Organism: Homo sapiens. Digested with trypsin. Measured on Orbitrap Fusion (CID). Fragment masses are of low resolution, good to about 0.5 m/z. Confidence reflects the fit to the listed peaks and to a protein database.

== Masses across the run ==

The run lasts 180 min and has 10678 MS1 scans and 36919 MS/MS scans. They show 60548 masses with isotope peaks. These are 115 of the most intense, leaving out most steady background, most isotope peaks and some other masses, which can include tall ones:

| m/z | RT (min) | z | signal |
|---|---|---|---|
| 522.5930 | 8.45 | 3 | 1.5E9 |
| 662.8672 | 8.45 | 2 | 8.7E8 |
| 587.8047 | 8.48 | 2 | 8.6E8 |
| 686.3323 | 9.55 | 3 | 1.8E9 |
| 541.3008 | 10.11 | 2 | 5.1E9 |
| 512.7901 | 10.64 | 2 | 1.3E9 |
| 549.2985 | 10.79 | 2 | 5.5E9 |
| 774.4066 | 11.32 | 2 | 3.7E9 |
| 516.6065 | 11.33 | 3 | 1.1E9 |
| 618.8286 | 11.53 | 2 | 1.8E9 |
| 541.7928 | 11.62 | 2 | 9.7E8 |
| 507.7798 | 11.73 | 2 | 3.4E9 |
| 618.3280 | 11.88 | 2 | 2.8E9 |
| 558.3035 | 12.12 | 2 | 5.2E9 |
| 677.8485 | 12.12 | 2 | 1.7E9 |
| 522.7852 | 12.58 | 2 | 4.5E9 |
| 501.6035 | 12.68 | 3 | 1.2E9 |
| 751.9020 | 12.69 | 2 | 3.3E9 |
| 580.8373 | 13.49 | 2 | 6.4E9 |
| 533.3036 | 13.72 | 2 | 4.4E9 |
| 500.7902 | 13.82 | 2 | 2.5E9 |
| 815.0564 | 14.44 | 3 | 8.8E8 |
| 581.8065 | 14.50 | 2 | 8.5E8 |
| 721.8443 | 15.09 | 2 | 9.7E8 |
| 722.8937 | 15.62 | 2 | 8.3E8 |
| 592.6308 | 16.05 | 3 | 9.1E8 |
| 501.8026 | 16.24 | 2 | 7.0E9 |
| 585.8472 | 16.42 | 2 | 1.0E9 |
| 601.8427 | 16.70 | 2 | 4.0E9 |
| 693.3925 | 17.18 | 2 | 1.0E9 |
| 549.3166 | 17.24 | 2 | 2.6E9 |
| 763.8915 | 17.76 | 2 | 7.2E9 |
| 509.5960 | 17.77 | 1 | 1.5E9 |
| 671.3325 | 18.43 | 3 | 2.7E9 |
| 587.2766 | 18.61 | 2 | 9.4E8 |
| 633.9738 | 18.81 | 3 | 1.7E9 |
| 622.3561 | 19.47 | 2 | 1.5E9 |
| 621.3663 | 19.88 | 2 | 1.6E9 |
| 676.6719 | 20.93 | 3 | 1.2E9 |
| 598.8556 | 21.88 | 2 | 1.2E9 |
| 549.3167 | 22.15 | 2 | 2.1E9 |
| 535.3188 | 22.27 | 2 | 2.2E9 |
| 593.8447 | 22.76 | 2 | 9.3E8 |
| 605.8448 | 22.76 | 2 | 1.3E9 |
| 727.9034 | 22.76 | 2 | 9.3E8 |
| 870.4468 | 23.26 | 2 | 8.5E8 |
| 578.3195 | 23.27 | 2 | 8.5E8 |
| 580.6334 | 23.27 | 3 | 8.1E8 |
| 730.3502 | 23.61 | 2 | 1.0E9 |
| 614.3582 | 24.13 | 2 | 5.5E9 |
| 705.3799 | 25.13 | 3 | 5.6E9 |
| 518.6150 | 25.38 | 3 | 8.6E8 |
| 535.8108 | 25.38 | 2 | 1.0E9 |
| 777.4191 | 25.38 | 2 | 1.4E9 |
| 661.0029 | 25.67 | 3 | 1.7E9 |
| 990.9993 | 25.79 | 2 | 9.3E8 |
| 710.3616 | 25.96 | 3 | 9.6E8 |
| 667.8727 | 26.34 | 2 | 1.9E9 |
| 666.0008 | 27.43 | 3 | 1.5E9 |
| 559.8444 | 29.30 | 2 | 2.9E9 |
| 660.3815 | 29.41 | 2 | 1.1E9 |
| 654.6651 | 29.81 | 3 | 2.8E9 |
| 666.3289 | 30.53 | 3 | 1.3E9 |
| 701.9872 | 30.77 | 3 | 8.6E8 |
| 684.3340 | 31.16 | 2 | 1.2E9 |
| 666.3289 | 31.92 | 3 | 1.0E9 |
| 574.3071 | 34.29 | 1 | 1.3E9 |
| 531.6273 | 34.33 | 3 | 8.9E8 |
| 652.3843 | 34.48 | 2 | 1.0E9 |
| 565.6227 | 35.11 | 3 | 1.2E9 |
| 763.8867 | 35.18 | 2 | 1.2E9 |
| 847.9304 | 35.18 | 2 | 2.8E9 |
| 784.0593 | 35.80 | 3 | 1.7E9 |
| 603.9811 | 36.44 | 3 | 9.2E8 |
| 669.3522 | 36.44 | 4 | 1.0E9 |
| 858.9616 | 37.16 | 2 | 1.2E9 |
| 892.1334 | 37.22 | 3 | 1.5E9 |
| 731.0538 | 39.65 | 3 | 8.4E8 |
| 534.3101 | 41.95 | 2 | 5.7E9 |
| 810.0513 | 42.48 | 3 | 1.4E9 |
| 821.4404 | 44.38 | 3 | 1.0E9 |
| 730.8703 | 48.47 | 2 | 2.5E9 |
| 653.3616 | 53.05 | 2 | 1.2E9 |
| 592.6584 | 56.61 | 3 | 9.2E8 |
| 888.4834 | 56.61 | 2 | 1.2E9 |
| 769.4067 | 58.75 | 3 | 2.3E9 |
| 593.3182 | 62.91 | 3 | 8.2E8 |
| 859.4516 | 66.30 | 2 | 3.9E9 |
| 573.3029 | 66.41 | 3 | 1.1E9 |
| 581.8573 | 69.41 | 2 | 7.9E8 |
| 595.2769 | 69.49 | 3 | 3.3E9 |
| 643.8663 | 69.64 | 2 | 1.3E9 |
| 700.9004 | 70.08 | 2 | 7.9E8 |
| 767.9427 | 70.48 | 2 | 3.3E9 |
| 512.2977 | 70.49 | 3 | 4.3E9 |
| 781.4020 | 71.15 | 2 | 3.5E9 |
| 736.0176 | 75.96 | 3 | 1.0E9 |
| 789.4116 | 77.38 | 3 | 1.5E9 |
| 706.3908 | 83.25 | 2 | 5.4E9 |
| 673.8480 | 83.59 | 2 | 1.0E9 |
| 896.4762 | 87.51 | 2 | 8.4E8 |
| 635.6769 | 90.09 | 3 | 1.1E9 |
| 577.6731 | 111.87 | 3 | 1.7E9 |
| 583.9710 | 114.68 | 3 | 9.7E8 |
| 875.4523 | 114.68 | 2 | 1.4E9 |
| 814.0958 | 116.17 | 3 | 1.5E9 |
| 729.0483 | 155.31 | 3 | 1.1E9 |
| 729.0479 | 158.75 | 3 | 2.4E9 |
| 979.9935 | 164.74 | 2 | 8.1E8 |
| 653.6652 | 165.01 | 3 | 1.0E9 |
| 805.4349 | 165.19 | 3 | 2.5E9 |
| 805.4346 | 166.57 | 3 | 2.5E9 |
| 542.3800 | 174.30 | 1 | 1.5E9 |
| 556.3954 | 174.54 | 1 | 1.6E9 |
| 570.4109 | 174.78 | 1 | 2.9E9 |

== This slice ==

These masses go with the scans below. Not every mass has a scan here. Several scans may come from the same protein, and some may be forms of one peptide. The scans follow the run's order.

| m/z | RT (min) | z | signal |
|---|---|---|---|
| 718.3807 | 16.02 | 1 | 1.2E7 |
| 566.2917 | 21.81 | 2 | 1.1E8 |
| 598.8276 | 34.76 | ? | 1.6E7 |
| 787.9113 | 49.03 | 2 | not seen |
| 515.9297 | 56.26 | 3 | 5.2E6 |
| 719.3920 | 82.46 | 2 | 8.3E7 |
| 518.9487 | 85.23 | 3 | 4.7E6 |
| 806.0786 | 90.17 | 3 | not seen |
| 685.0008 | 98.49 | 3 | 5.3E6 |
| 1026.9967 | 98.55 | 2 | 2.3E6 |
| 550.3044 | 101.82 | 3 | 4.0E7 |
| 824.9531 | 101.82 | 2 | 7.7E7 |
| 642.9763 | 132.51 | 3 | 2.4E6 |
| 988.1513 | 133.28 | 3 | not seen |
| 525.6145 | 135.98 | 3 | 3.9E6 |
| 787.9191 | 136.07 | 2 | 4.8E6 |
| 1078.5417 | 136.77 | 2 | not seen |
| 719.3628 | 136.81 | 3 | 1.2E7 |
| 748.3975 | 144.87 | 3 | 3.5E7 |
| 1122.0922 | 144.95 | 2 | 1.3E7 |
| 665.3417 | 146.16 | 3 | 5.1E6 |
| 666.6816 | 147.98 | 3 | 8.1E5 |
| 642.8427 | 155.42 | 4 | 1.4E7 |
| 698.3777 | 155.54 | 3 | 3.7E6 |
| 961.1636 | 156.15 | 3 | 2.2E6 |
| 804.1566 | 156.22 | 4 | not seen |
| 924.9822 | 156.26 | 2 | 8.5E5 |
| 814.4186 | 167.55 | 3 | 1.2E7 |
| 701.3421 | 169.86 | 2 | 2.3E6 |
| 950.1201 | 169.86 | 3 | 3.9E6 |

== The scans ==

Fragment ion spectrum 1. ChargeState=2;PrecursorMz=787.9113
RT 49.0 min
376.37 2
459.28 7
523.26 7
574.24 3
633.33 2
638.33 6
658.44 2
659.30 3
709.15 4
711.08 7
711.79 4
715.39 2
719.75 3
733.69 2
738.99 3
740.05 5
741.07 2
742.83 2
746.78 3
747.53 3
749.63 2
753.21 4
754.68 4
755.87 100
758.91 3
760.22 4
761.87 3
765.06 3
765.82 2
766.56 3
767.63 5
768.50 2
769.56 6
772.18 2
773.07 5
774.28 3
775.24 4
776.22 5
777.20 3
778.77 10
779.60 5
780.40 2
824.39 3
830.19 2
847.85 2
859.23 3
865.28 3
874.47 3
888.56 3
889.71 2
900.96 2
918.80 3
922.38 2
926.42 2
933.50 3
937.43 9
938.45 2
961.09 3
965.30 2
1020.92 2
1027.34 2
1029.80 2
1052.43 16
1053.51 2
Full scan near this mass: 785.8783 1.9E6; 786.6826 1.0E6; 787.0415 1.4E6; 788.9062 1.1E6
Marked peaks: 376.37 (y1), 523.26 (y2), 638.33 (y3), 459.28 (b2), 659.30 (b4), 937.43 (b6), 1052.43 (b7), 778.77 (precursor-H2O++), 938.45 (b6 M+1), 1053.51 (b7 M+1)
Proposed peptide: [TMT6plex]-TQSIYDDM[Oxidation]K[TMT6plex] [99%]

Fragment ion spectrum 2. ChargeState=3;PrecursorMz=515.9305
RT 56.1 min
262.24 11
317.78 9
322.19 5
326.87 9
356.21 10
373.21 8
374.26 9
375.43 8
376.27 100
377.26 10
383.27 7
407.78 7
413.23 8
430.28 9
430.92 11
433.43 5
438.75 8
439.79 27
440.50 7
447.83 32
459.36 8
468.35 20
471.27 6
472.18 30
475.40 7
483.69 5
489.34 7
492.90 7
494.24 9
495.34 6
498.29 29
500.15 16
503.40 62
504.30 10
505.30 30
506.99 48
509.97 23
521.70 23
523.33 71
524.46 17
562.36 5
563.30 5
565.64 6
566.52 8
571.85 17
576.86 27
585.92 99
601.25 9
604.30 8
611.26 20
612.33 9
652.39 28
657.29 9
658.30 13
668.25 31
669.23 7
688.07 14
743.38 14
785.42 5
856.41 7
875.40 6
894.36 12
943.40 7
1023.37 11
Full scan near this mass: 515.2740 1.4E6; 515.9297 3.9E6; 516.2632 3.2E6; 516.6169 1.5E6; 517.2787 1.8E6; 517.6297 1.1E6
Marked peaks: 376.27 (y1), 523.33 (y2), 262.24 (y2++), 652.39 (y3), 326.87 (y3++), 439.79 (y5++), 468.35 (y6++), 604.30 (y9++), 498.29 (b5), 611.26 (b6), 668.25 (b7), 383.27 (b8++), 894.36 (b9), 447.83 (b9++), 1023.37 (b10), 585.92 (b11++), 505.30 (y2-H2O), 459.36 (y6-H2O++), 322.19 (b3-H2O), 374.26 (b8-H2O++), 438.75 (b9-H2O++), 503.40 (b10-H2O++), 576.86 (b11-H2O++), 509.97 (precursor-H2O+++), 377.26 (y1 M+1), 524.46 (y2 M+1), 612.33 (b6 M+1), 669.23 (b7 M+1)
Proposed peptide: DHSGTLGPEEFK[TMT6plex] [99%]

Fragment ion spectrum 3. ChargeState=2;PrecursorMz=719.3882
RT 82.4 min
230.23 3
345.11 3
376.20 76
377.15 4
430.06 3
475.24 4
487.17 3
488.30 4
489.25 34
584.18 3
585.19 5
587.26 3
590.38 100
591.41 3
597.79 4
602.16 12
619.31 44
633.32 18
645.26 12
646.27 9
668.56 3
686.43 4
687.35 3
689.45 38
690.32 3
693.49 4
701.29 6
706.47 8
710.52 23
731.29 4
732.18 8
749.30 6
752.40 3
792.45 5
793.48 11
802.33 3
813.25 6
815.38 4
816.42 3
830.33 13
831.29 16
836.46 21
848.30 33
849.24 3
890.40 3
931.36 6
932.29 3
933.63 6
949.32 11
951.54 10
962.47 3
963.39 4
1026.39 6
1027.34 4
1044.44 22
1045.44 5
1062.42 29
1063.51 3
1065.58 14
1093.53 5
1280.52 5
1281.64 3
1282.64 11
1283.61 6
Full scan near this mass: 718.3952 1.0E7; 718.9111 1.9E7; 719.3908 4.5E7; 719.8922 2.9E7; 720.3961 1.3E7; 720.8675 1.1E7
Marked peaks: -
Proposed peptide: unknown

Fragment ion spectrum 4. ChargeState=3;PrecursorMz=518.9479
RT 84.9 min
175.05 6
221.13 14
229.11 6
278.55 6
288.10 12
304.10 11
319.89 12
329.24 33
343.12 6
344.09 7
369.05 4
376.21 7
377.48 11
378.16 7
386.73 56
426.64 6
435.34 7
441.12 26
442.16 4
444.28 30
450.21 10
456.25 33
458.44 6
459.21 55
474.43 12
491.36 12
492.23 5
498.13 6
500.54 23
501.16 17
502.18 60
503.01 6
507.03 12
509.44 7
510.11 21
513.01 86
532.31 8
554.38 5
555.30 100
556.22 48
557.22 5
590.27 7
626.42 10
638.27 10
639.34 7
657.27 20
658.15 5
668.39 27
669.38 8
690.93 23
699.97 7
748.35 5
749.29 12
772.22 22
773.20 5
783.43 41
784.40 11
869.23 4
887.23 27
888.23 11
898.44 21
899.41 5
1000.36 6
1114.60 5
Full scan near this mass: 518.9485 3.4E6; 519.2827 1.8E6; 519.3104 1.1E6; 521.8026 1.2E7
Marked peaks: 175.05 (y1), 304.10 (y2), 441.12 (y3), 221.13 (y3++), 278.55 (y4++), 657.27 (y5), 329.24 (y5++), 772.22 (y6), 386.73 (y6++), 887.23 (y7), 444.28 (y7++), 1000.36 (y8), 501.16 (y8++), 343.12 (b1), 456.25 (b2), 555.30 (b3), 668.39 (b4), 783.43 (b5), 898.44 (b6), 450.21 (b6++), 1114.60 (b8), 626.42 (b9++), 690.93 (b10++), 869.23 (y7-H2O), 491.36 (b7-H2O++), 513.01 (precursor-H2O+++), 442.16 (y3 M+1), 658.15 (y5 M+1), 669.38 (b4 M+1), 773.20 (y6 M+1), 784.40 (b5 M+1), 888.23 (y7 M+1), 899.41 (b6 M+1)
Proposed peptide: [TMT6plex]-ILVLDDTN[Deamidated]HER [99%]

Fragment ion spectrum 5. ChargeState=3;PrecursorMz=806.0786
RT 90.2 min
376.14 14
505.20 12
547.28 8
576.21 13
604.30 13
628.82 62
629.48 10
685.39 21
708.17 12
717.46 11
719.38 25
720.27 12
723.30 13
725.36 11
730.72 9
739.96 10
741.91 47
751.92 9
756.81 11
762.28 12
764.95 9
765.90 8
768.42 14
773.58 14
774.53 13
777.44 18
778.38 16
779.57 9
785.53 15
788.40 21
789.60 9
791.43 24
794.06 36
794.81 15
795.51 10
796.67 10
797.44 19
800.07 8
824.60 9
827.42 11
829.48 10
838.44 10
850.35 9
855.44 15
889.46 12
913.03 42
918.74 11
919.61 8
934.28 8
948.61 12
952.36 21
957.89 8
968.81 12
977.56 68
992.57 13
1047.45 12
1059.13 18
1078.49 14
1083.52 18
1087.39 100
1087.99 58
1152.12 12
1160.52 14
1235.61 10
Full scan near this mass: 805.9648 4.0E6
Marked peaks: 376.14 (y1), 547.28 (y3), 604.30 (y4), 717.46 (y5), 889.46 (y7), 628.82 (y10++), 685.39 (y11++), 741.91 (y12++), 791.43 (y13++), 855.44 (y14++), 913.03 (y15++), 977.56 (y16++), 1059.13 (y17++), 1087.39 (y18++), 1152.12 (y19++), 934.28 (b8), 1047.45 (b9), 1160.52 (b10), 850.35 (b15++), 992.57 (b18++)
Proposed peptide: IEGYEDQVLITEHGDLGNGK[TMT6plex] [99%]

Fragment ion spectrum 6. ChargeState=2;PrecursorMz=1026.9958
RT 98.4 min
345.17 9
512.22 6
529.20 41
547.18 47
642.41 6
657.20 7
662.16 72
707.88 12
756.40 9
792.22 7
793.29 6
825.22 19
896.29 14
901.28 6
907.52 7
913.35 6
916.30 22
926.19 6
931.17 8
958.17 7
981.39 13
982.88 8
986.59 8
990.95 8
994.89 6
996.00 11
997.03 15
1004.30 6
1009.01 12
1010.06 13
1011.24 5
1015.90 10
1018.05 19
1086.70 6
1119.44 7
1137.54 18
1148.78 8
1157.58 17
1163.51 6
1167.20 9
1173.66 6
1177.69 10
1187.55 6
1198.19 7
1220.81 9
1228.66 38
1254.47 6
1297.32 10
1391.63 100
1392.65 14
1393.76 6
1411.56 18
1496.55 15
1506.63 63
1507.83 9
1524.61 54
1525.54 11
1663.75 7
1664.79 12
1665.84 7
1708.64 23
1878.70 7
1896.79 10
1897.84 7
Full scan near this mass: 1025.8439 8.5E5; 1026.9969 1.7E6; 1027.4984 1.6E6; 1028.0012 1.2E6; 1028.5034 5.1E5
Marked peaks: 529.20 (y5), 642.41 (y6), 756.40 (y7), 916.30 (y8), 1157.58 (y10), 1228.66 (y11), 1391.63 (y12), 1506.63 (y13), 1708.64 (y15), 345.17 (b1), 547.18 (b3), 662.16 (b4), 825.22 (b5), 896.29 (b6), 1137.54 (b8), 1411.56 (b10), 1524.61 (b11), 1878.70 (b15), 512.22 (y5-NH3), 1119.44 (b8-H2O), 1018.05 (precursor-H2O++), 1392.65 (y12 M+1), 1525.54 (b11 M+1)
Proposed peptide: [TMT6plex]-DSDDYAQLC[Carbamidomethyl]NIPVTGR [99%]

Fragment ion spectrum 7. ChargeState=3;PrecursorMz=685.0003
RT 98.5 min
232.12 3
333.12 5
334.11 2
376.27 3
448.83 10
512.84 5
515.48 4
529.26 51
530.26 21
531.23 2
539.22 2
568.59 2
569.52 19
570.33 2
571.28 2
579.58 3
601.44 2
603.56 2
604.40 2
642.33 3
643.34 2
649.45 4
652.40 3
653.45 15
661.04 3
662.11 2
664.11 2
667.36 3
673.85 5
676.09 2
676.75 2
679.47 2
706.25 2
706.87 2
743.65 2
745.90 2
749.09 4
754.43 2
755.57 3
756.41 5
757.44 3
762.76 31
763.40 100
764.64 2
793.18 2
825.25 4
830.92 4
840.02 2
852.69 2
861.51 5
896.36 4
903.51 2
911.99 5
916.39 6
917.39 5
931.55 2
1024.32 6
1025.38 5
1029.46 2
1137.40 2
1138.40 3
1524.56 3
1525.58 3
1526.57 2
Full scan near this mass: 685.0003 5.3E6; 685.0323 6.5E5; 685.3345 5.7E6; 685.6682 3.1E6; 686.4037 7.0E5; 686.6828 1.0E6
The same neutral mass as scan 6, at another charge and at about the same time. The peaks in common include that scan's b5, b6, b11, y5, y6, y7 and y8.
Marked peaks: 232.12 (y2), 333.12 (y3), 529.26 (y5), 642.33 (y6), 756.41 (y7), 916.39 (y8), 1029.46 (y9), 515.48 (y9++), 825.25 (b5), 896.36 (b6), 448.83 (b6++), 1024.32 (b7), 569.52 (b8++), 649.45 (b9++), 706.25 (b10++), 1524.56 (b11), 762.76 (b11++), 530.26 (y5 M+1), 757.44 (y7 M+1), 1525.58 (b11 M+1)
Proposed peptide: [TMT6plex]-DSDDYAQLC[Carbamidomethyl]NIPVTGR [99%]

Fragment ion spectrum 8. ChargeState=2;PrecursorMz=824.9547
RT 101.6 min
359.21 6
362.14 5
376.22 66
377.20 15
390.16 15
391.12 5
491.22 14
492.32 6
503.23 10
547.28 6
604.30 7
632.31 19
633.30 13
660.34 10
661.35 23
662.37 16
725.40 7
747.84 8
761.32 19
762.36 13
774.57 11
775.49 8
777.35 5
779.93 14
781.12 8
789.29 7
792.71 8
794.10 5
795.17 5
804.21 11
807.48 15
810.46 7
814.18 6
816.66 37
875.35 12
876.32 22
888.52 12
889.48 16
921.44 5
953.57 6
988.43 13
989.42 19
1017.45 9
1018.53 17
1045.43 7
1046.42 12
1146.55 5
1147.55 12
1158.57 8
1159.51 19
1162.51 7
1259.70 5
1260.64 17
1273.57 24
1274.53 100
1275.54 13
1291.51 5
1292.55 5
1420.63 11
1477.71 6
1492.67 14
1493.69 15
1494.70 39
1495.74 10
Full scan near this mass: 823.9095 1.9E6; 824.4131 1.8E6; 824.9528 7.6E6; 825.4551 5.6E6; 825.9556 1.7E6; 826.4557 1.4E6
Marked peaks: 376.22 (y1), 491.22 (y2), 661.35 (y4), 774.57 (y5), 888.52 (y6), 1017.45 (y7), 1146.55 (y8), 1259.70 (y9), 390.16 (b1), 503.23 (b2), 632.31 (b3), 761.32 (b4), 875.35 (b5), 988.43 (b6), 1045.43 (b7), 1158.57 (b8), 1273.57 (b9), 359.21 (y1-NH3), 362.14 (a1), 377.20 (y1 M+1), 391.12 (b1 M+1), 492.32 (y2 M+1)
Proposed peptide: [TMT6plex]-C[Carbamidomethyl]LEENLGIDK[TMT6plex] [99%]

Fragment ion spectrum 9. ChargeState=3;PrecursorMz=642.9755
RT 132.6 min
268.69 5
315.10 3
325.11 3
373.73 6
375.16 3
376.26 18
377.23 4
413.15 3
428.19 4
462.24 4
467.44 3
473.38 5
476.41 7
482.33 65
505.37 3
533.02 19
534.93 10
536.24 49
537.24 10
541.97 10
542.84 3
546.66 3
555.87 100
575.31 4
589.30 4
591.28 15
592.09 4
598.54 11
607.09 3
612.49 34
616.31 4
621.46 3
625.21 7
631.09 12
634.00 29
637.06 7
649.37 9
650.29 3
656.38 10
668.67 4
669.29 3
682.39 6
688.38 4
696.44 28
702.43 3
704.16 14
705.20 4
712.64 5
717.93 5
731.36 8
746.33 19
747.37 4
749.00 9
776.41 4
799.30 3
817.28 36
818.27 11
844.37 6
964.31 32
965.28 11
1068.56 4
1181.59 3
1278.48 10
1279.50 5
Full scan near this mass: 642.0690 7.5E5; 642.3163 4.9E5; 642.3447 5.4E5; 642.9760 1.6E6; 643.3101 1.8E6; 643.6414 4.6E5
Marked peaks: 376.26 (y1), 536.24 (y2), 268.69 (y2++), 649.37 (y3), 325.11 (y3++), 555.87 (y7++), 612.49 (y8++), 749.00 (y10++), 591.28 (b5), 704.16 (b6), 817.28 (b7), 964.31 (b8), 575.31 (b10++), 1278.48 (b11), 696.44 (b12++), 776.41 (b13++), 413.15 (b4-H2O), 799.30 (b7-H2O), 482.33 (y6++ or b8++), 377.23 (y1 M+1), 537.24 (y2 M+1), 592.09 (b5 M+1), 650.29 (y3 M+1), 705.20 (b6 M+1), 818.27 (b7 M+1), 965.28 (b8 M+1), 1279.50 (b11 M+1)
Proposed peptide: DADEC[Carbamidomethyl]LLFGQEIC[Carbamidomethyl]K[TMT6plex] [99%]

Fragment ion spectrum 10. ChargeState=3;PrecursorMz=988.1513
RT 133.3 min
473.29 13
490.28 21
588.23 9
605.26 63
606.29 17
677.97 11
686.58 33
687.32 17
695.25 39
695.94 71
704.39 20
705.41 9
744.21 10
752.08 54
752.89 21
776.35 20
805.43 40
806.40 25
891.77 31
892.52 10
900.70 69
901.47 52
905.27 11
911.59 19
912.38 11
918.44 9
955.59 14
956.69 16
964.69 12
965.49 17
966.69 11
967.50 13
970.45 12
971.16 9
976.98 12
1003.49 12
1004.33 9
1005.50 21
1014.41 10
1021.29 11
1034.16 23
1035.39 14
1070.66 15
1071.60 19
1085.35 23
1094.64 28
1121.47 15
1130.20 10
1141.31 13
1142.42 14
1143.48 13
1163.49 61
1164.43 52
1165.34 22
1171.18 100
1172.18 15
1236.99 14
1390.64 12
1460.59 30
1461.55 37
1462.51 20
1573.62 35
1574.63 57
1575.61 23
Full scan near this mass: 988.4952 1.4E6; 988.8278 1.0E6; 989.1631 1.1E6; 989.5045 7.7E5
Marked peaks: 490.28 (y2), 605.26 (y3), 704.39 (y4), 805.43 (y5), 918.44 (y6), 1005.50 (y7), 695.25 (y11++), 752.08 (y12++), 965.49 (y16++), 776.35 (b7), 905.27 (b8), 1460.59 (b13), 1573.62 (b14), 1130.20 (b21++), 1236.99 (b23++), 588.23 (y3-NH3), 687.32 (y4-NH3), 970.45 (b18-H2O++), 1070.66 (b20-H2O++), 900.70 (y15++ or b16++), 1163.49 (y9 or b10), 606.29 (y3 M+1), 705.41 (y4 M+1), 806.40 (y5 M+1)
Proposed peptide: LIDDYGVEEEPAELPEGTSLTVDNK[TMT6plex] [90%]

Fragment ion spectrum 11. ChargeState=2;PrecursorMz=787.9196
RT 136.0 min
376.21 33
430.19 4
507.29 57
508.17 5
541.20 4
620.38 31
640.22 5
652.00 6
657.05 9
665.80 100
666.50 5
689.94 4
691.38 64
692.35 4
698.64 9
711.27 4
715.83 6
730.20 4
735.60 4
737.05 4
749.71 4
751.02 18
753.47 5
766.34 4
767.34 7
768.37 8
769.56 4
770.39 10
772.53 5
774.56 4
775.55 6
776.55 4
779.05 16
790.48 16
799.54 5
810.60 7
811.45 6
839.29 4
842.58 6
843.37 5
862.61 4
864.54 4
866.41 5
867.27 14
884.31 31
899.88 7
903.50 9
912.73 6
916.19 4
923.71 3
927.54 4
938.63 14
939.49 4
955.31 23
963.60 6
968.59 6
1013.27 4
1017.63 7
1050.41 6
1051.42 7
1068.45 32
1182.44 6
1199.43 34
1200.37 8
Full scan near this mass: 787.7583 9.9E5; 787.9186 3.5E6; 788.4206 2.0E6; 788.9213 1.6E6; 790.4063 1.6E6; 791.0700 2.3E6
Marked peaks: 376.21 (y1), 507.29 (y2), 620.38 (y3), 691.38 (y4), 790.48 (y5), 903.50 (y6), 1017.63 (y7), 665.80 (y10++), 884.31 (b8), 955.31 (b9), 1068.45 (b10), 1199.43 (b11), 772.53 (y5-H2O), 657.05 (y10-H2O++), 767.34 (b7-H2O), 866.41 (b8-H2O), 867.27 (b8-NH3), 1050.41 (b10-H2O), 1051.42 (b10-NH3), 1182.44 (b11-NH3), 779.05 (precursor-H2O++), 508.17 (y2 M+1), 692.35 (y4 M+1), 1200.37 (b11 M+1)
Proposed peptide: DEPDTNLVALMK[TMT6plex] [99%]

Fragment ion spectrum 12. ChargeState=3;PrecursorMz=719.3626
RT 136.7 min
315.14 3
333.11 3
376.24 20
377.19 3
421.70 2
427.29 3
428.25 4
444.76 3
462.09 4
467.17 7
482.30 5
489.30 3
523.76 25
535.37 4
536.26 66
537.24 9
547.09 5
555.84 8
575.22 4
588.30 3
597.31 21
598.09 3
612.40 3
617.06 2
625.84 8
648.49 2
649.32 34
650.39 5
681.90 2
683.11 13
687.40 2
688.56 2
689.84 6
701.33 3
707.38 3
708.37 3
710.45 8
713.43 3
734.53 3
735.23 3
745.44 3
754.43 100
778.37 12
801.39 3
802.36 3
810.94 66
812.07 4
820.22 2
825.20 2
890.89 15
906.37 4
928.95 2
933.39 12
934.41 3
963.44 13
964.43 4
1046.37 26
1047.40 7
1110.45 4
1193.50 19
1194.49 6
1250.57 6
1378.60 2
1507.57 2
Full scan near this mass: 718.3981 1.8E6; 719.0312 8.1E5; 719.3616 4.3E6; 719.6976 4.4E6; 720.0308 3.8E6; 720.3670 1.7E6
Against scan 9, the neutral mass is about 229.16 Da heavier. Recurring here: scan 9's y1, y2, y3, y7++ and y8++. Moved by the same mass, divided by the ion's charge: that scan's b5 to 820.22, b6 to 933.39, b7 to 1046.37, b8 to 1193.50, b10++ to 689.84.
Marked peaks: 376.24 (y1), 536.26 (y2), 649.32 (y3), 778.37 (y4), 963.44 (y6), 482.30 (y6++), 1110.45 (y7), 555.84 (y7++), 612.40 (y8++), 820.22 (b5), 933.39 (b6), 1046.37 (b7), 523.76 (b7++), 1193.50 (b8), 597.31 (b8++), 1250.57 (b9), 625.84 (b9++), 1378.60 (b10), 689.84 (b10++), 1507.57 (b11), 754.43 (b11++), 810.94 (b12++), 890.89 (b13++), 588.30 (b8-H2O++), 377.19 (y1 M+1), 537.24 (y2 M+1), 650.39 (y3 M+1), 934.41 (b6 M+1), 964.43 (y6 M+1), 1047.40 (b7 M+1), 1194.49 (b8 M+1)
Proposed peptide: [TMT6plex]-DADEC[Carbamidomethyl]LLFGQEIC[Carbamidomethyl]K[TMT6plex] [99%]

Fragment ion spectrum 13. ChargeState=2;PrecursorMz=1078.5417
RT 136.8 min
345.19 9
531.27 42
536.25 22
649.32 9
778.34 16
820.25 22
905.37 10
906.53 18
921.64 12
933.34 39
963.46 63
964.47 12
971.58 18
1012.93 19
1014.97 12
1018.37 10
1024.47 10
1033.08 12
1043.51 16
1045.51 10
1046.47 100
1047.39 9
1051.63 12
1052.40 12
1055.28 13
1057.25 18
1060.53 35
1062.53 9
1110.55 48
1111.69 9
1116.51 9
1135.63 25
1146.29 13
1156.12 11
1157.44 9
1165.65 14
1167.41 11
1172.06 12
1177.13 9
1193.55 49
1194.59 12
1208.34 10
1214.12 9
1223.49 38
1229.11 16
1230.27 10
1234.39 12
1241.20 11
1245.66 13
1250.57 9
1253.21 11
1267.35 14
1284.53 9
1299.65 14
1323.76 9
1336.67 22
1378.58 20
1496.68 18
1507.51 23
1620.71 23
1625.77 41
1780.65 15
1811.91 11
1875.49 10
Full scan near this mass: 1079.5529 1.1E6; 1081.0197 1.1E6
The same neutral mass as scan 12, at another charge and at about the same time. The peaks in common include that scan's b9, b10, b11, y2, y3, y4, y6 and y7.
Marked peaks: 536.25 (y2), 649.32 (y3), 778.34 (y4), 963.46 (y6), 1110.55 (y7), 1223.49 (y8), 1336.67 (y9), 1496.68 (y10), 1625.77 (y11), 1811.91 (y13), 345.19 (b1), 531.27 (b3), 820.25 (b5), 933.34 (b6), 1046.47 (b7), 1193.55 (b8), 1250.57 (b9), 1378.58 (b10), 1507.51 (b11), 1620.71 (b12), 1780.65 (b13), 905.37 (a6), 906.53 (y5 or y13++), 964.47 (y6 M+1), 1047.39 (b7 M+1), 1111.69 (y7 M+1), 1194.59 (b8 M+1)
Proposed peptide: [TMT6plex]-DADEC[Carbamidomethyl]LLFGQEIC[Carbamidomethyl]K[TMT6plex] [99%]

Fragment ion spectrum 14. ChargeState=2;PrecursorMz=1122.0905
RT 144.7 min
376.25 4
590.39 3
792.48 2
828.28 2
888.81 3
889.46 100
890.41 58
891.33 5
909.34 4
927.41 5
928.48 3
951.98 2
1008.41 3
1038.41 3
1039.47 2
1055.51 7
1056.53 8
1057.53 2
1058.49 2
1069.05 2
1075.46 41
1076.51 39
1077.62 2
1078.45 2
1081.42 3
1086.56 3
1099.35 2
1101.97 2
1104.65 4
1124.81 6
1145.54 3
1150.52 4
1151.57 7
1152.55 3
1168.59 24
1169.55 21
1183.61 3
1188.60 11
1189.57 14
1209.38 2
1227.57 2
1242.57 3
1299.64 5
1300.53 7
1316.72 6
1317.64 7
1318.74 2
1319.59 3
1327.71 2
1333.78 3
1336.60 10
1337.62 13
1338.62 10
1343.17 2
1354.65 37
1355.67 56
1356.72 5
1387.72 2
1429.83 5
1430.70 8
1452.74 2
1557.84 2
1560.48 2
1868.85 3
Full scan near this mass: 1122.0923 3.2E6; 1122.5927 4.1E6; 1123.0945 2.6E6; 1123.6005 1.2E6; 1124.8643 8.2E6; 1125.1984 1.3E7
Marked peaks: 376.25 (y1), 590.39 (y3), 792.48 (y5), 889.46 (y6), 1075.46 (y7), 1188.60 (y8), 1316.72 (y9), 1429.83 (y10), 1557.84 (y11), 927.41 (b8), 1055.51 (b9), 1168.59 (b10), 1354.65 (b11), 1058.49 (y7-NH3), 1299.64 (y9-NH3), 909.34 (b8-H2O), 1038.41 (b9-NH3), 1150.52 (b10-H2O), 1151.57 (b10-NH3), 1336.60 (b11-H2O), 1337.62 (b11-NH3), 890.41 (y6 M+1), 928.48 (b8 M+1), 1039.47 (b9-NH3 M+1), 1152.55 (b10-NH3 M+1), 1169.55 (b10 M+1), 1338.62 (b11-NH3 M+1)
Proposed peptide: VELSEQQLQLWPSDVDK[TMT6plex] [99%]

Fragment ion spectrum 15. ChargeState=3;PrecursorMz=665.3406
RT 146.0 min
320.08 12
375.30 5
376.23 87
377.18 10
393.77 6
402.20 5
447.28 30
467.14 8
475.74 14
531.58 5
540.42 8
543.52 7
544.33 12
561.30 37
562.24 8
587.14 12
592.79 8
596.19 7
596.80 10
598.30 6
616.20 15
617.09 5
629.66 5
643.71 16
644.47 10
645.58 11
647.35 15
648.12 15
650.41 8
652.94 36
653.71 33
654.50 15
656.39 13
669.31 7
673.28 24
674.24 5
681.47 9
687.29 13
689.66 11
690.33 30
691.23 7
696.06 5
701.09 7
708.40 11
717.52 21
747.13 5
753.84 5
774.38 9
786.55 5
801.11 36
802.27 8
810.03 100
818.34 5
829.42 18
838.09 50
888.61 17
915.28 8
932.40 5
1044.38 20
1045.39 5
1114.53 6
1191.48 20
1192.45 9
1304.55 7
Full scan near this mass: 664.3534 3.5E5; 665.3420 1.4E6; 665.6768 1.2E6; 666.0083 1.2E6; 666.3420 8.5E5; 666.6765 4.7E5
Marked peaks: 376.23 (y1), 447.28 (y2), 561.30 (y3), 690.33 (y4), 475.74 (y6++), 540.42 (y7++), 596.80 (y8++), 689.66 (y10++), 753.84 (y11++), 838.09 (y13++), 888.61 (y14++), 320.08 (b3), 616.20 (b6), 687.29 (b7), 915.28 (b9), 1044.38 (b10), 1191.48 (b11), 596.19 (b11++), 1304.55 (b12), 652.94 (b12++), 717.52 (b13++), 774.38 (b14++), 810.03 (b15++), 544.33 (y3-NH3), 673.28 (y4-NH3), 932.40 (y6-H2O), 598.30 (b6-H2O), 669.31 (b7-H2O), 643.71 (b12-H2O++), 708.40 (b13-H2O++), 801.11 (b15-H2O++), 829.42 (y13-NH3++ or y13-H2O++), 377.18 (y1 M+1), 562.24 (y3 M+1), 617.09 (b6 M+1), 674.24 (y4-NH3 M+1), 691.23 (y4 M+1), 1045.39 (b10 M+1), 1192.45 (b11 M+1)
Proposed peptide: SMTPAQADLEFLENAK[TMT6plex] [99%]

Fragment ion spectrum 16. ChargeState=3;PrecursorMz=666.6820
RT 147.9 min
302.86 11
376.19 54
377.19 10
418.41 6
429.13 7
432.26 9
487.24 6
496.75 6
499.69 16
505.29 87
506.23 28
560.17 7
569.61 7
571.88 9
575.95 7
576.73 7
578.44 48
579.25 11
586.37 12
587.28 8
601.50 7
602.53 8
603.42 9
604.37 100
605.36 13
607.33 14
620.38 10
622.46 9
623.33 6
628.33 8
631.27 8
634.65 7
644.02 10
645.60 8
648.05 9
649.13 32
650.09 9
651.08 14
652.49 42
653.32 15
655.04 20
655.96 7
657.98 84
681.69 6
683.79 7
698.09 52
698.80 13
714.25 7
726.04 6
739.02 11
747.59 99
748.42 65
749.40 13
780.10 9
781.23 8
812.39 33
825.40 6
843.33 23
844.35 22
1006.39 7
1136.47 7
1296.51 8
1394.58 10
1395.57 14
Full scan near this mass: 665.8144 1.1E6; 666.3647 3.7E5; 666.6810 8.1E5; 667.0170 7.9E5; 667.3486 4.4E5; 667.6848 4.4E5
Marked peaks: 376.19 (y1), 505.29 (y2), 604.37 (y3), 302.86 (y3++), 432.26 (y5++), 496.75 (y6++), 578.44 (y7++), 628.33 (y8++), 843.33 (b8), 1006.39 (b9), 648.05 (b11++), 1394.58 (b12), 698.09 (b12++), 747.59 (b13++), 487.24 (y2-H2O), 586.37 (y3-H2O), 825.40 (b8-H2O), 377.19 (y1 M+1), 506.23 (y2 M+1), 605.36 (y3 M+1)
Proposed peptide: VSLLDDTVYEC[Carbamidomethyl]VVEK[TMT6plex] [99%]

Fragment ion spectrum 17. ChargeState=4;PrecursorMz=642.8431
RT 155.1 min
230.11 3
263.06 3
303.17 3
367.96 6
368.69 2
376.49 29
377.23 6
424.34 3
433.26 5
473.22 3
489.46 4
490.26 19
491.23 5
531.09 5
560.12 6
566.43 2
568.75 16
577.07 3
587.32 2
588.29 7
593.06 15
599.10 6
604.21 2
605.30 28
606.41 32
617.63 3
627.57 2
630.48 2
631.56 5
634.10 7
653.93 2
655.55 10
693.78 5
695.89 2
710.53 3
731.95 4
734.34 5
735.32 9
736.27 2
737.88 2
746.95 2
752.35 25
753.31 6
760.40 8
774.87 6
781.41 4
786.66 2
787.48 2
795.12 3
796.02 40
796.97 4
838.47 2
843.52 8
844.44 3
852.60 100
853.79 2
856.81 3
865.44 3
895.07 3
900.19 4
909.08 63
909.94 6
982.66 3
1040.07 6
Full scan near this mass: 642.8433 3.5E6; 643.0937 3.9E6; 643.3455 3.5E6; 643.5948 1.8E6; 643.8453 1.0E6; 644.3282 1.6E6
Marked peaks: 490.26 (y2), 605.30 (y3), 303.17 (y3++), 752.35 (y4), 865.44 (y5), 710.53 (y10++), 760.40 (b13++), 796.02 (b14++), 852.60 (b15++), 909.08 (b16++), 982.66 (b17++), 1040.07 (b18++), 473.22 (y2-NH3), 588.29 (y3-NH3), 734.34 (y4-H2O), 735.32 (y4-NH3), 491.23 (y2 M+1), 736.27 (y4-NH3 M+1)
Proposed peptide: IDQLEGDHQLIQEALIFDNK[TMT6plex] [99%]

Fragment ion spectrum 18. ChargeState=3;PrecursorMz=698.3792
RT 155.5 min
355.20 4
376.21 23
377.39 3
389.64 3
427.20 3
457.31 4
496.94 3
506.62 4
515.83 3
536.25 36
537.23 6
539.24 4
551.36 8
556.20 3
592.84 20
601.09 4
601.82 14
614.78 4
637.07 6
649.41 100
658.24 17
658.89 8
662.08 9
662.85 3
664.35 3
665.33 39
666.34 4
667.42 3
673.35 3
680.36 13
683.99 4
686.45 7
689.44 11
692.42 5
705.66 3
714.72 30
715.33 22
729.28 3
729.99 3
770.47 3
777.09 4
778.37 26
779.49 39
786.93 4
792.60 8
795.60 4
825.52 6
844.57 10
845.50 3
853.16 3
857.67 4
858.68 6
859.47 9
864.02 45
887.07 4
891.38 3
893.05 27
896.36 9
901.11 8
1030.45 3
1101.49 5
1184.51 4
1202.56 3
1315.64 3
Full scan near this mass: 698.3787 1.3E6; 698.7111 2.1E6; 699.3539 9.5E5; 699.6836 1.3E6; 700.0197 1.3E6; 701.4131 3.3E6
Marked peaks: 376.21 (y1), 536.25 (y2), 665.33 (y3), 778.37 (y4), 389.64 (y4++), 891.38 (y5), 715.33 (b4), 1030.45 (b7), 515.83 (b7++), 1101.49 (b8), 551.36 (b8++), 1202.56 (b9), 601.82 (b9++), 1315.64 (b10), 658.24 (b10++), 714.72 (b11++), 779.49 (b12++), 859.47 (b13++), 1184.51 (b9-H2O), 592.84 (b9-H2O++), 649.41 (b10-H2O++), 377.39 (y1 M+1), 537.23 (y2 M+1), 666.34 (y3 M+1)
Proposed peptide: [TMT6plex]-LQDEDTVATLLEC[Carbamidomethyl]K[TMT6plex] [99%]

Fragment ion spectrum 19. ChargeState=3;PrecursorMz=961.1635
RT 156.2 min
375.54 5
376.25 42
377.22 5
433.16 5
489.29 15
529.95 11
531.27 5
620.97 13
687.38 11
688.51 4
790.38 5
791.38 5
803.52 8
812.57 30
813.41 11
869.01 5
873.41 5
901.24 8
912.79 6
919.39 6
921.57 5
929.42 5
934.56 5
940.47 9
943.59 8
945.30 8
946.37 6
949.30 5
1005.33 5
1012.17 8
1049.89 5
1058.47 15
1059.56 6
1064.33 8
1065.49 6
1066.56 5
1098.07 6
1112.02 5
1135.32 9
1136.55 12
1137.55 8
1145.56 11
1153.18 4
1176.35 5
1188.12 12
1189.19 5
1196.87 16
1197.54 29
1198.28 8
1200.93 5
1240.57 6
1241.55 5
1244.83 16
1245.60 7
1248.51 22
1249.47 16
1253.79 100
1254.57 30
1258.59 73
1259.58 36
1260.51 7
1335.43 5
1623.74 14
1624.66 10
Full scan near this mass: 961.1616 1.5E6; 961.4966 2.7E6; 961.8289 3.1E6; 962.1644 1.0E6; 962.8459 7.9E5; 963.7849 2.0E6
Marked peaks: 376.25 (y1), 489.29 (y2), 790.38 (y5), 919.39 (y6), 1623.74 (y12), 812.57 (y12++), 869.01 (y13++), 1098.07 (y18++), 1176.35 (y20++), 531.27 (b3), 687.38 (b5), 945.30 (b8), 1058.47 (b9), 529.95 (b9++), 1145.56 (b10), 1258.59 (b11), 1197.54 (b21++), 1253.79 (b22++), 1240.57 (b11-H2O), 620.97 (b11-H2O++), 1188.12 (b21-H2O++), 1244.83 (b22-H2O++), 377.22 (y1 M+1), 688.51 (b5 M+1), 1059.56 (b9 M+1), 1241.55 (b11-H2O M+1), 1259.58 (b11 M+1), 1624.66 (y12 M+1)
Proposed peptide: [TMT6plex]-DSVGVSGNLSLPTTEEFEDDAIK[TMT6plex] [99%]

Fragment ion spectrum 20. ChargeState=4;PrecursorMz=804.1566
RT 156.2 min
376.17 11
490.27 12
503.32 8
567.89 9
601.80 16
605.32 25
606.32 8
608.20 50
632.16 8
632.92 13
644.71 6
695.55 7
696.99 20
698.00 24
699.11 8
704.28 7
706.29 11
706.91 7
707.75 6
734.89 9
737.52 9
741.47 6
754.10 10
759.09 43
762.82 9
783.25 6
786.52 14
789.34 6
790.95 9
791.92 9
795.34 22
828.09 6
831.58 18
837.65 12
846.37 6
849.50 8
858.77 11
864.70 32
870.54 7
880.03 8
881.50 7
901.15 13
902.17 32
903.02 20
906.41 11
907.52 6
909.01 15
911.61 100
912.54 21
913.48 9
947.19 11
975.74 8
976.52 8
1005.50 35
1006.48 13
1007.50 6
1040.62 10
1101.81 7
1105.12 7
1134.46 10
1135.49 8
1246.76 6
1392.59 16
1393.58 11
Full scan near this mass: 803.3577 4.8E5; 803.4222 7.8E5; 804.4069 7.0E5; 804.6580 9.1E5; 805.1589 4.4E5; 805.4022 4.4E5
Relative to scan 10, this peptide measures about 251.17 Da heavier. The peaks in common include scan 10's y2, y3 and y4.
Marked peaks: 376.17 (y1), 490.27 (y2), 605.32 (y3), 704.28 (y4), 706.29 (y11++), 762.82 (y12++), 911.61 (y15++), 1040.62 (y17++), 849.50 (b5), 906.41 (b6), 1134.46 (b8), 567.89 (b8++), 1392.59 (b10), 902.17 (b14++), 1246.76 (b21-H2O++), 503.32 (y7++ or b7++), 1005.50 (y7 or b7), 606.32 (y3 M+1), 907.52 (b6 M+1), 1135.49 (b8 M+1), 1393.58 (b10 M+1)
Proposed peptide: [TMT6plex]-LIDDYGVEEEPAELPEGTSLTVDNK[TMT6plex] plus a sodium ion in place of a proton (+21.982 Da), site not determined [90%]

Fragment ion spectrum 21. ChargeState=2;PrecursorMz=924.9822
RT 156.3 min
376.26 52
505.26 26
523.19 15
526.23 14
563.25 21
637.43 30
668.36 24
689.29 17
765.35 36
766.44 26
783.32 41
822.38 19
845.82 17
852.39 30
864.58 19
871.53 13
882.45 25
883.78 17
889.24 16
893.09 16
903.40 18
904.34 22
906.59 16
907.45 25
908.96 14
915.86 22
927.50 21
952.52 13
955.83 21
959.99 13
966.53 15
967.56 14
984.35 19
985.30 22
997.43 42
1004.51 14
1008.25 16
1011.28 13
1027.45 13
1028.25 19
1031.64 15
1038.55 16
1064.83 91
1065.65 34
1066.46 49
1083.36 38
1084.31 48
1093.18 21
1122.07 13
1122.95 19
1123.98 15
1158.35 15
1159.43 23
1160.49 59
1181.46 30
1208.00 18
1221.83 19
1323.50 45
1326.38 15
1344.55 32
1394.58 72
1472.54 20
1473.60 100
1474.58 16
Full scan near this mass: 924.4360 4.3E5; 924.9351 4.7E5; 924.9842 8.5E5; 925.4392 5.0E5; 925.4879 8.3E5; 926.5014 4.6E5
Marked peaks: 376.26 (y1), 505.26 (y2), 668.36 (y3), 783.32 (y4), 882.45 (y5), 997.43 (y6), 1160.49 (y7), 1323.50 (y8), 1394.58 (y9), 526.23 (b5), 689.29 (b6), 852.39 (b7), 1066.46 (b9), 1181.46 (b10), 1344.55 (b11), 1473.60 (b12), 765.35 (y4-H2O), 915.86 (precursor-H2O++), 1474.58 (b12 M+1)
Proposed peptide: DLLIAYYDVDYEK[TMT6plex] [99%]

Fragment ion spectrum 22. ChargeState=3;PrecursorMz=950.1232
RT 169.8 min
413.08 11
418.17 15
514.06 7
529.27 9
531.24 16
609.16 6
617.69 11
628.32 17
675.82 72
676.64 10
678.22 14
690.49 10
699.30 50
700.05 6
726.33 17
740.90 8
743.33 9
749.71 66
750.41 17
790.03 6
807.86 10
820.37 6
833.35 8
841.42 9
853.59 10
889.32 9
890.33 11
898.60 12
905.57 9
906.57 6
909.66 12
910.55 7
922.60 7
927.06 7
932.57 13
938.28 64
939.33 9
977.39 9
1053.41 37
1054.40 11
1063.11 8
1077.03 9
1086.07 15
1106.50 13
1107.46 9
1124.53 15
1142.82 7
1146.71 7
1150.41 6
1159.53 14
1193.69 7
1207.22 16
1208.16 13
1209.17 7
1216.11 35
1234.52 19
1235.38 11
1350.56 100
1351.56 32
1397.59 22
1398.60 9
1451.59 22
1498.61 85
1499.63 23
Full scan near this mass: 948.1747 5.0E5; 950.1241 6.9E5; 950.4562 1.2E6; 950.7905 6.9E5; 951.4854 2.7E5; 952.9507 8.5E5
Marked peaks: 418.17 (y3), 531.24 (y4), 678.22 (y5), 841.42 (y6), 938.28 (y7), 1053.41 (y8), 1124.53 (y9), 1350.56 (y11), 675.82 (y11++), 1451.59 (y12), 726.33 (y12++), 807.86 (y13++), 529.27 (b3), 628.32 (b4), 743.33 (b5), 890.33 (b6), 977.39 (b7), 1106.50 (b8), 1234.52 (b9), 1397.59 (b10), 699.30 (b10++), 1498.61 (b11), 749.71 (b11++), 898.60 (b14++), 1086.07 (b17++), 1159.53 (b18++), 1216.11 (b19++), 740.90 (b11-H2O++), 889.32 (b14-H2O++), 1077.03 (b17-H2O++), 1150.41 (b18-H2O++), 1207.22 (b19-H2O++), 939.33 (y7 M+1), 1054.40 (y8 M+1), 1235.38 (b9 M+1), 1351.56 (y11 M+1), 1398.60 (b10 M+1), 1499.63 (b11 M+1)
Proposed peptide: [TMT6plex]-DALVDFSEQYTPEADPYFIQDR [99%]

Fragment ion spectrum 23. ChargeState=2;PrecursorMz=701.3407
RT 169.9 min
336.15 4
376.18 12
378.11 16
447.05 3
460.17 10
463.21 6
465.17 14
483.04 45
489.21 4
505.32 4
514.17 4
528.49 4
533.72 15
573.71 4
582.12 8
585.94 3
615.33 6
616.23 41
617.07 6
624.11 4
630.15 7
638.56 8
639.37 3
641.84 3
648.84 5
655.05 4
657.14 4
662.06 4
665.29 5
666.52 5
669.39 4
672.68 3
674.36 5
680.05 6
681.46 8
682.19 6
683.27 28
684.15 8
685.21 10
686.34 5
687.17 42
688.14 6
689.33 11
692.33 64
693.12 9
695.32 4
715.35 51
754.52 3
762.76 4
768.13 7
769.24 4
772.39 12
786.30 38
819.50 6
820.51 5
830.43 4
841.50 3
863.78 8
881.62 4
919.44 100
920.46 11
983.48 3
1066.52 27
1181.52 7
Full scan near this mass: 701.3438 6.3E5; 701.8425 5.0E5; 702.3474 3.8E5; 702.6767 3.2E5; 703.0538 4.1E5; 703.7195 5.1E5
Marked peaks: 336.15 (y3), 483.04 (y4), 630.15 (y5), 687.17 (y6), 786.30 (y7), 616.23 (b4), 715.35 (b5), 772.39 (b6), 919.44 (b7), 1066.52 (b8), 1181.52 (b9), 465.17 (y4-H2O), 692.33 (precursor-H2O++), 617.07 (b4 M+1), 688.14 (y6 M+1), 920.46 (b7 M+1)
Proposed peptide: [TMT6plex]-DASIVGFFDDS [99%]

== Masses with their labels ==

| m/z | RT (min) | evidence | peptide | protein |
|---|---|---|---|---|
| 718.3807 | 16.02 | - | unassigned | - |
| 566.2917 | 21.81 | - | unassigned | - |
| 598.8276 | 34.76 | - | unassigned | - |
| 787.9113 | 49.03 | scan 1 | [TMT6plex]-TQSIYDDM[Oxidation]K[TMT6plex] | SLC1A2 |
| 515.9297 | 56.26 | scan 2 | DHSGTLGPEEFK[TMT6plex] | ACTN1 |
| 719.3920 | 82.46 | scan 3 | unassigned | - |
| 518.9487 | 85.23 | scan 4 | [TMT6plex]-ILVLDDTN[Deamidated]HER | CNP |
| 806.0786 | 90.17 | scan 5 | IEGYEDQVLITEHGDLGNGK[TMT6plex] | CAPZA2 |
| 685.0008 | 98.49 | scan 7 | [TMT6plex]-DSDDYAQLC[Carbamidomethyl]NIPVTGR | LTBP1 |
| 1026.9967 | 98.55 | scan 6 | [TMT6plex]-DSDDYAQLC[Carbamidomethyl]NIPVTGR | LTBP1 |
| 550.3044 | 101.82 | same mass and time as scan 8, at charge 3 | [TMT6plex]-C[Carbamidomethyl]LEENLGIDK[TMT6plex] | SLC1A2 |
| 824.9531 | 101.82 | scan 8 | [TMT6plex]-C[Carbamidomethyl]LEENLGIDK[TMT6plex] | SLC1A2 |
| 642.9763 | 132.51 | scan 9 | DADEC[Carbamidomethyl]LLFGQEIC[Carbamidomethyl]K[TMT6plex] | LTBP1 |
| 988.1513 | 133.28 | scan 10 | LIDDYGVEEEPAELPEGTSLTVDNK[TMT6plex] | PURA |
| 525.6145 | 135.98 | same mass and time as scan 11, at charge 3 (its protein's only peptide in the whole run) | DEPDTNLVALMK[TMT6plex] | AHSA1 (rests on one peptide) |
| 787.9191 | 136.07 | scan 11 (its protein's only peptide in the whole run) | DEPDTNLVALMK[TMT6plex] | AHSA1 (rests on one peptide) |
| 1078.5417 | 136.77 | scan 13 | [TMT6plex]-DADEC[Carbamidomethyl]LLFGQEIC[Carbamidomethyl]K[TMT6plex] | LTBP1 |
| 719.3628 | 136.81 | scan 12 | [TMT6plex]-DADEC[Carbamidomethyl]LLFGQEIC[Carbamidomethyl]K[TMT6plex] | LTBP1 |
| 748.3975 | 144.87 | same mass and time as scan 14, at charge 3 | VELSEQQLQLWPSDVDK[TMT6plex] | CNP |
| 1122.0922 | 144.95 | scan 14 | VELSEQQLQLWPSDVDK[TMT6plex] | CNP |
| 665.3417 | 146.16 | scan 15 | SMTPAQADLEFLENAK[TMT6plex] | EPB41 |
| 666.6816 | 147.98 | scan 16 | VSLLDDTVYEC[Carbamidomethyl]VVEK[TMT6plex] | EPB41 |
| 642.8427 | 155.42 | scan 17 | IDQLEGDHQLIQEALIFDNK[TMT6plex] | ACTN1 |
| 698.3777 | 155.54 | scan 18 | [TMT6plex]-LQDEDTVATLLEC[Carbamidomethyl]K[TMT6plex] | CNP |
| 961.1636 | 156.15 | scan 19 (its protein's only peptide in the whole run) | [TMT6plex]-DSVGVSGNLSLPTTEEFEDDAIK[TMT6plex] | CASP1 (rests on one peptide) |
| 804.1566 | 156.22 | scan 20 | [TMT6plex]-LIDDYGVEEEPAELPEGTSLTVDNK[TMT6plex] and a sodium ion in place of a proton (+21.982 Da), position not fixed by the fragments | PURA |
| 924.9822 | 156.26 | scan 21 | DLLIAYYDVDYEK[TMT6plex] | PDIA3 |
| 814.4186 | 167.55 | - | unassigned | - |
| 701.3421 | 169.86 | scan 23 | [TMT6plex]-DASIVGFFDDS | PDIA3 |
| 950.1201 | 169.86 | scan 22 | [TMT6plex]-DALVDFSEQYTPEADPYFIQDR | LTBP1 |

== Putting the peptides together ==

- Scans 1 and 8: 2 peptides of Excitatory amino acid transporter 2 (SLC1A2, P43004). These scans cover residues 374-383 and 519-527 of its 574 residues.
- Scans 2 and 17: 2 peptides of Alpha-actinin-1 (ACTN1, P12814). These scans cover residues 685-704 and 761-772 of its 892 residues.
- Scans 4, 14 and 18: 3 peptides of 2',3'-cyclic-nucleotide 3'-phosphodiesterase (CNP, P09543). These scans cover residues 37-50, 118-128 and 300-316 of its 421 residues.
- Scans 6, 7, 9, 12, 13 and 22: 3 peptides of Latent-transforming growth factor beta-binding protein 1 (LTBP1, Q14766). These scans cover residues 1424-1437, 1569-1584 and 1591-1612 of its 1721 residues.
- Scans 15 and 16: 2 peptides of Protein 4.1 (EPB41, P11171). These scans cover residues 214-228 and 376-391 of its 864 residues.
- Scans 21 and 23: 2 peptides of Protein disulfide-isomerase A3 (PDIA3, P30101). These scans cover residues 153-163 and 259-271 of its 505 residues.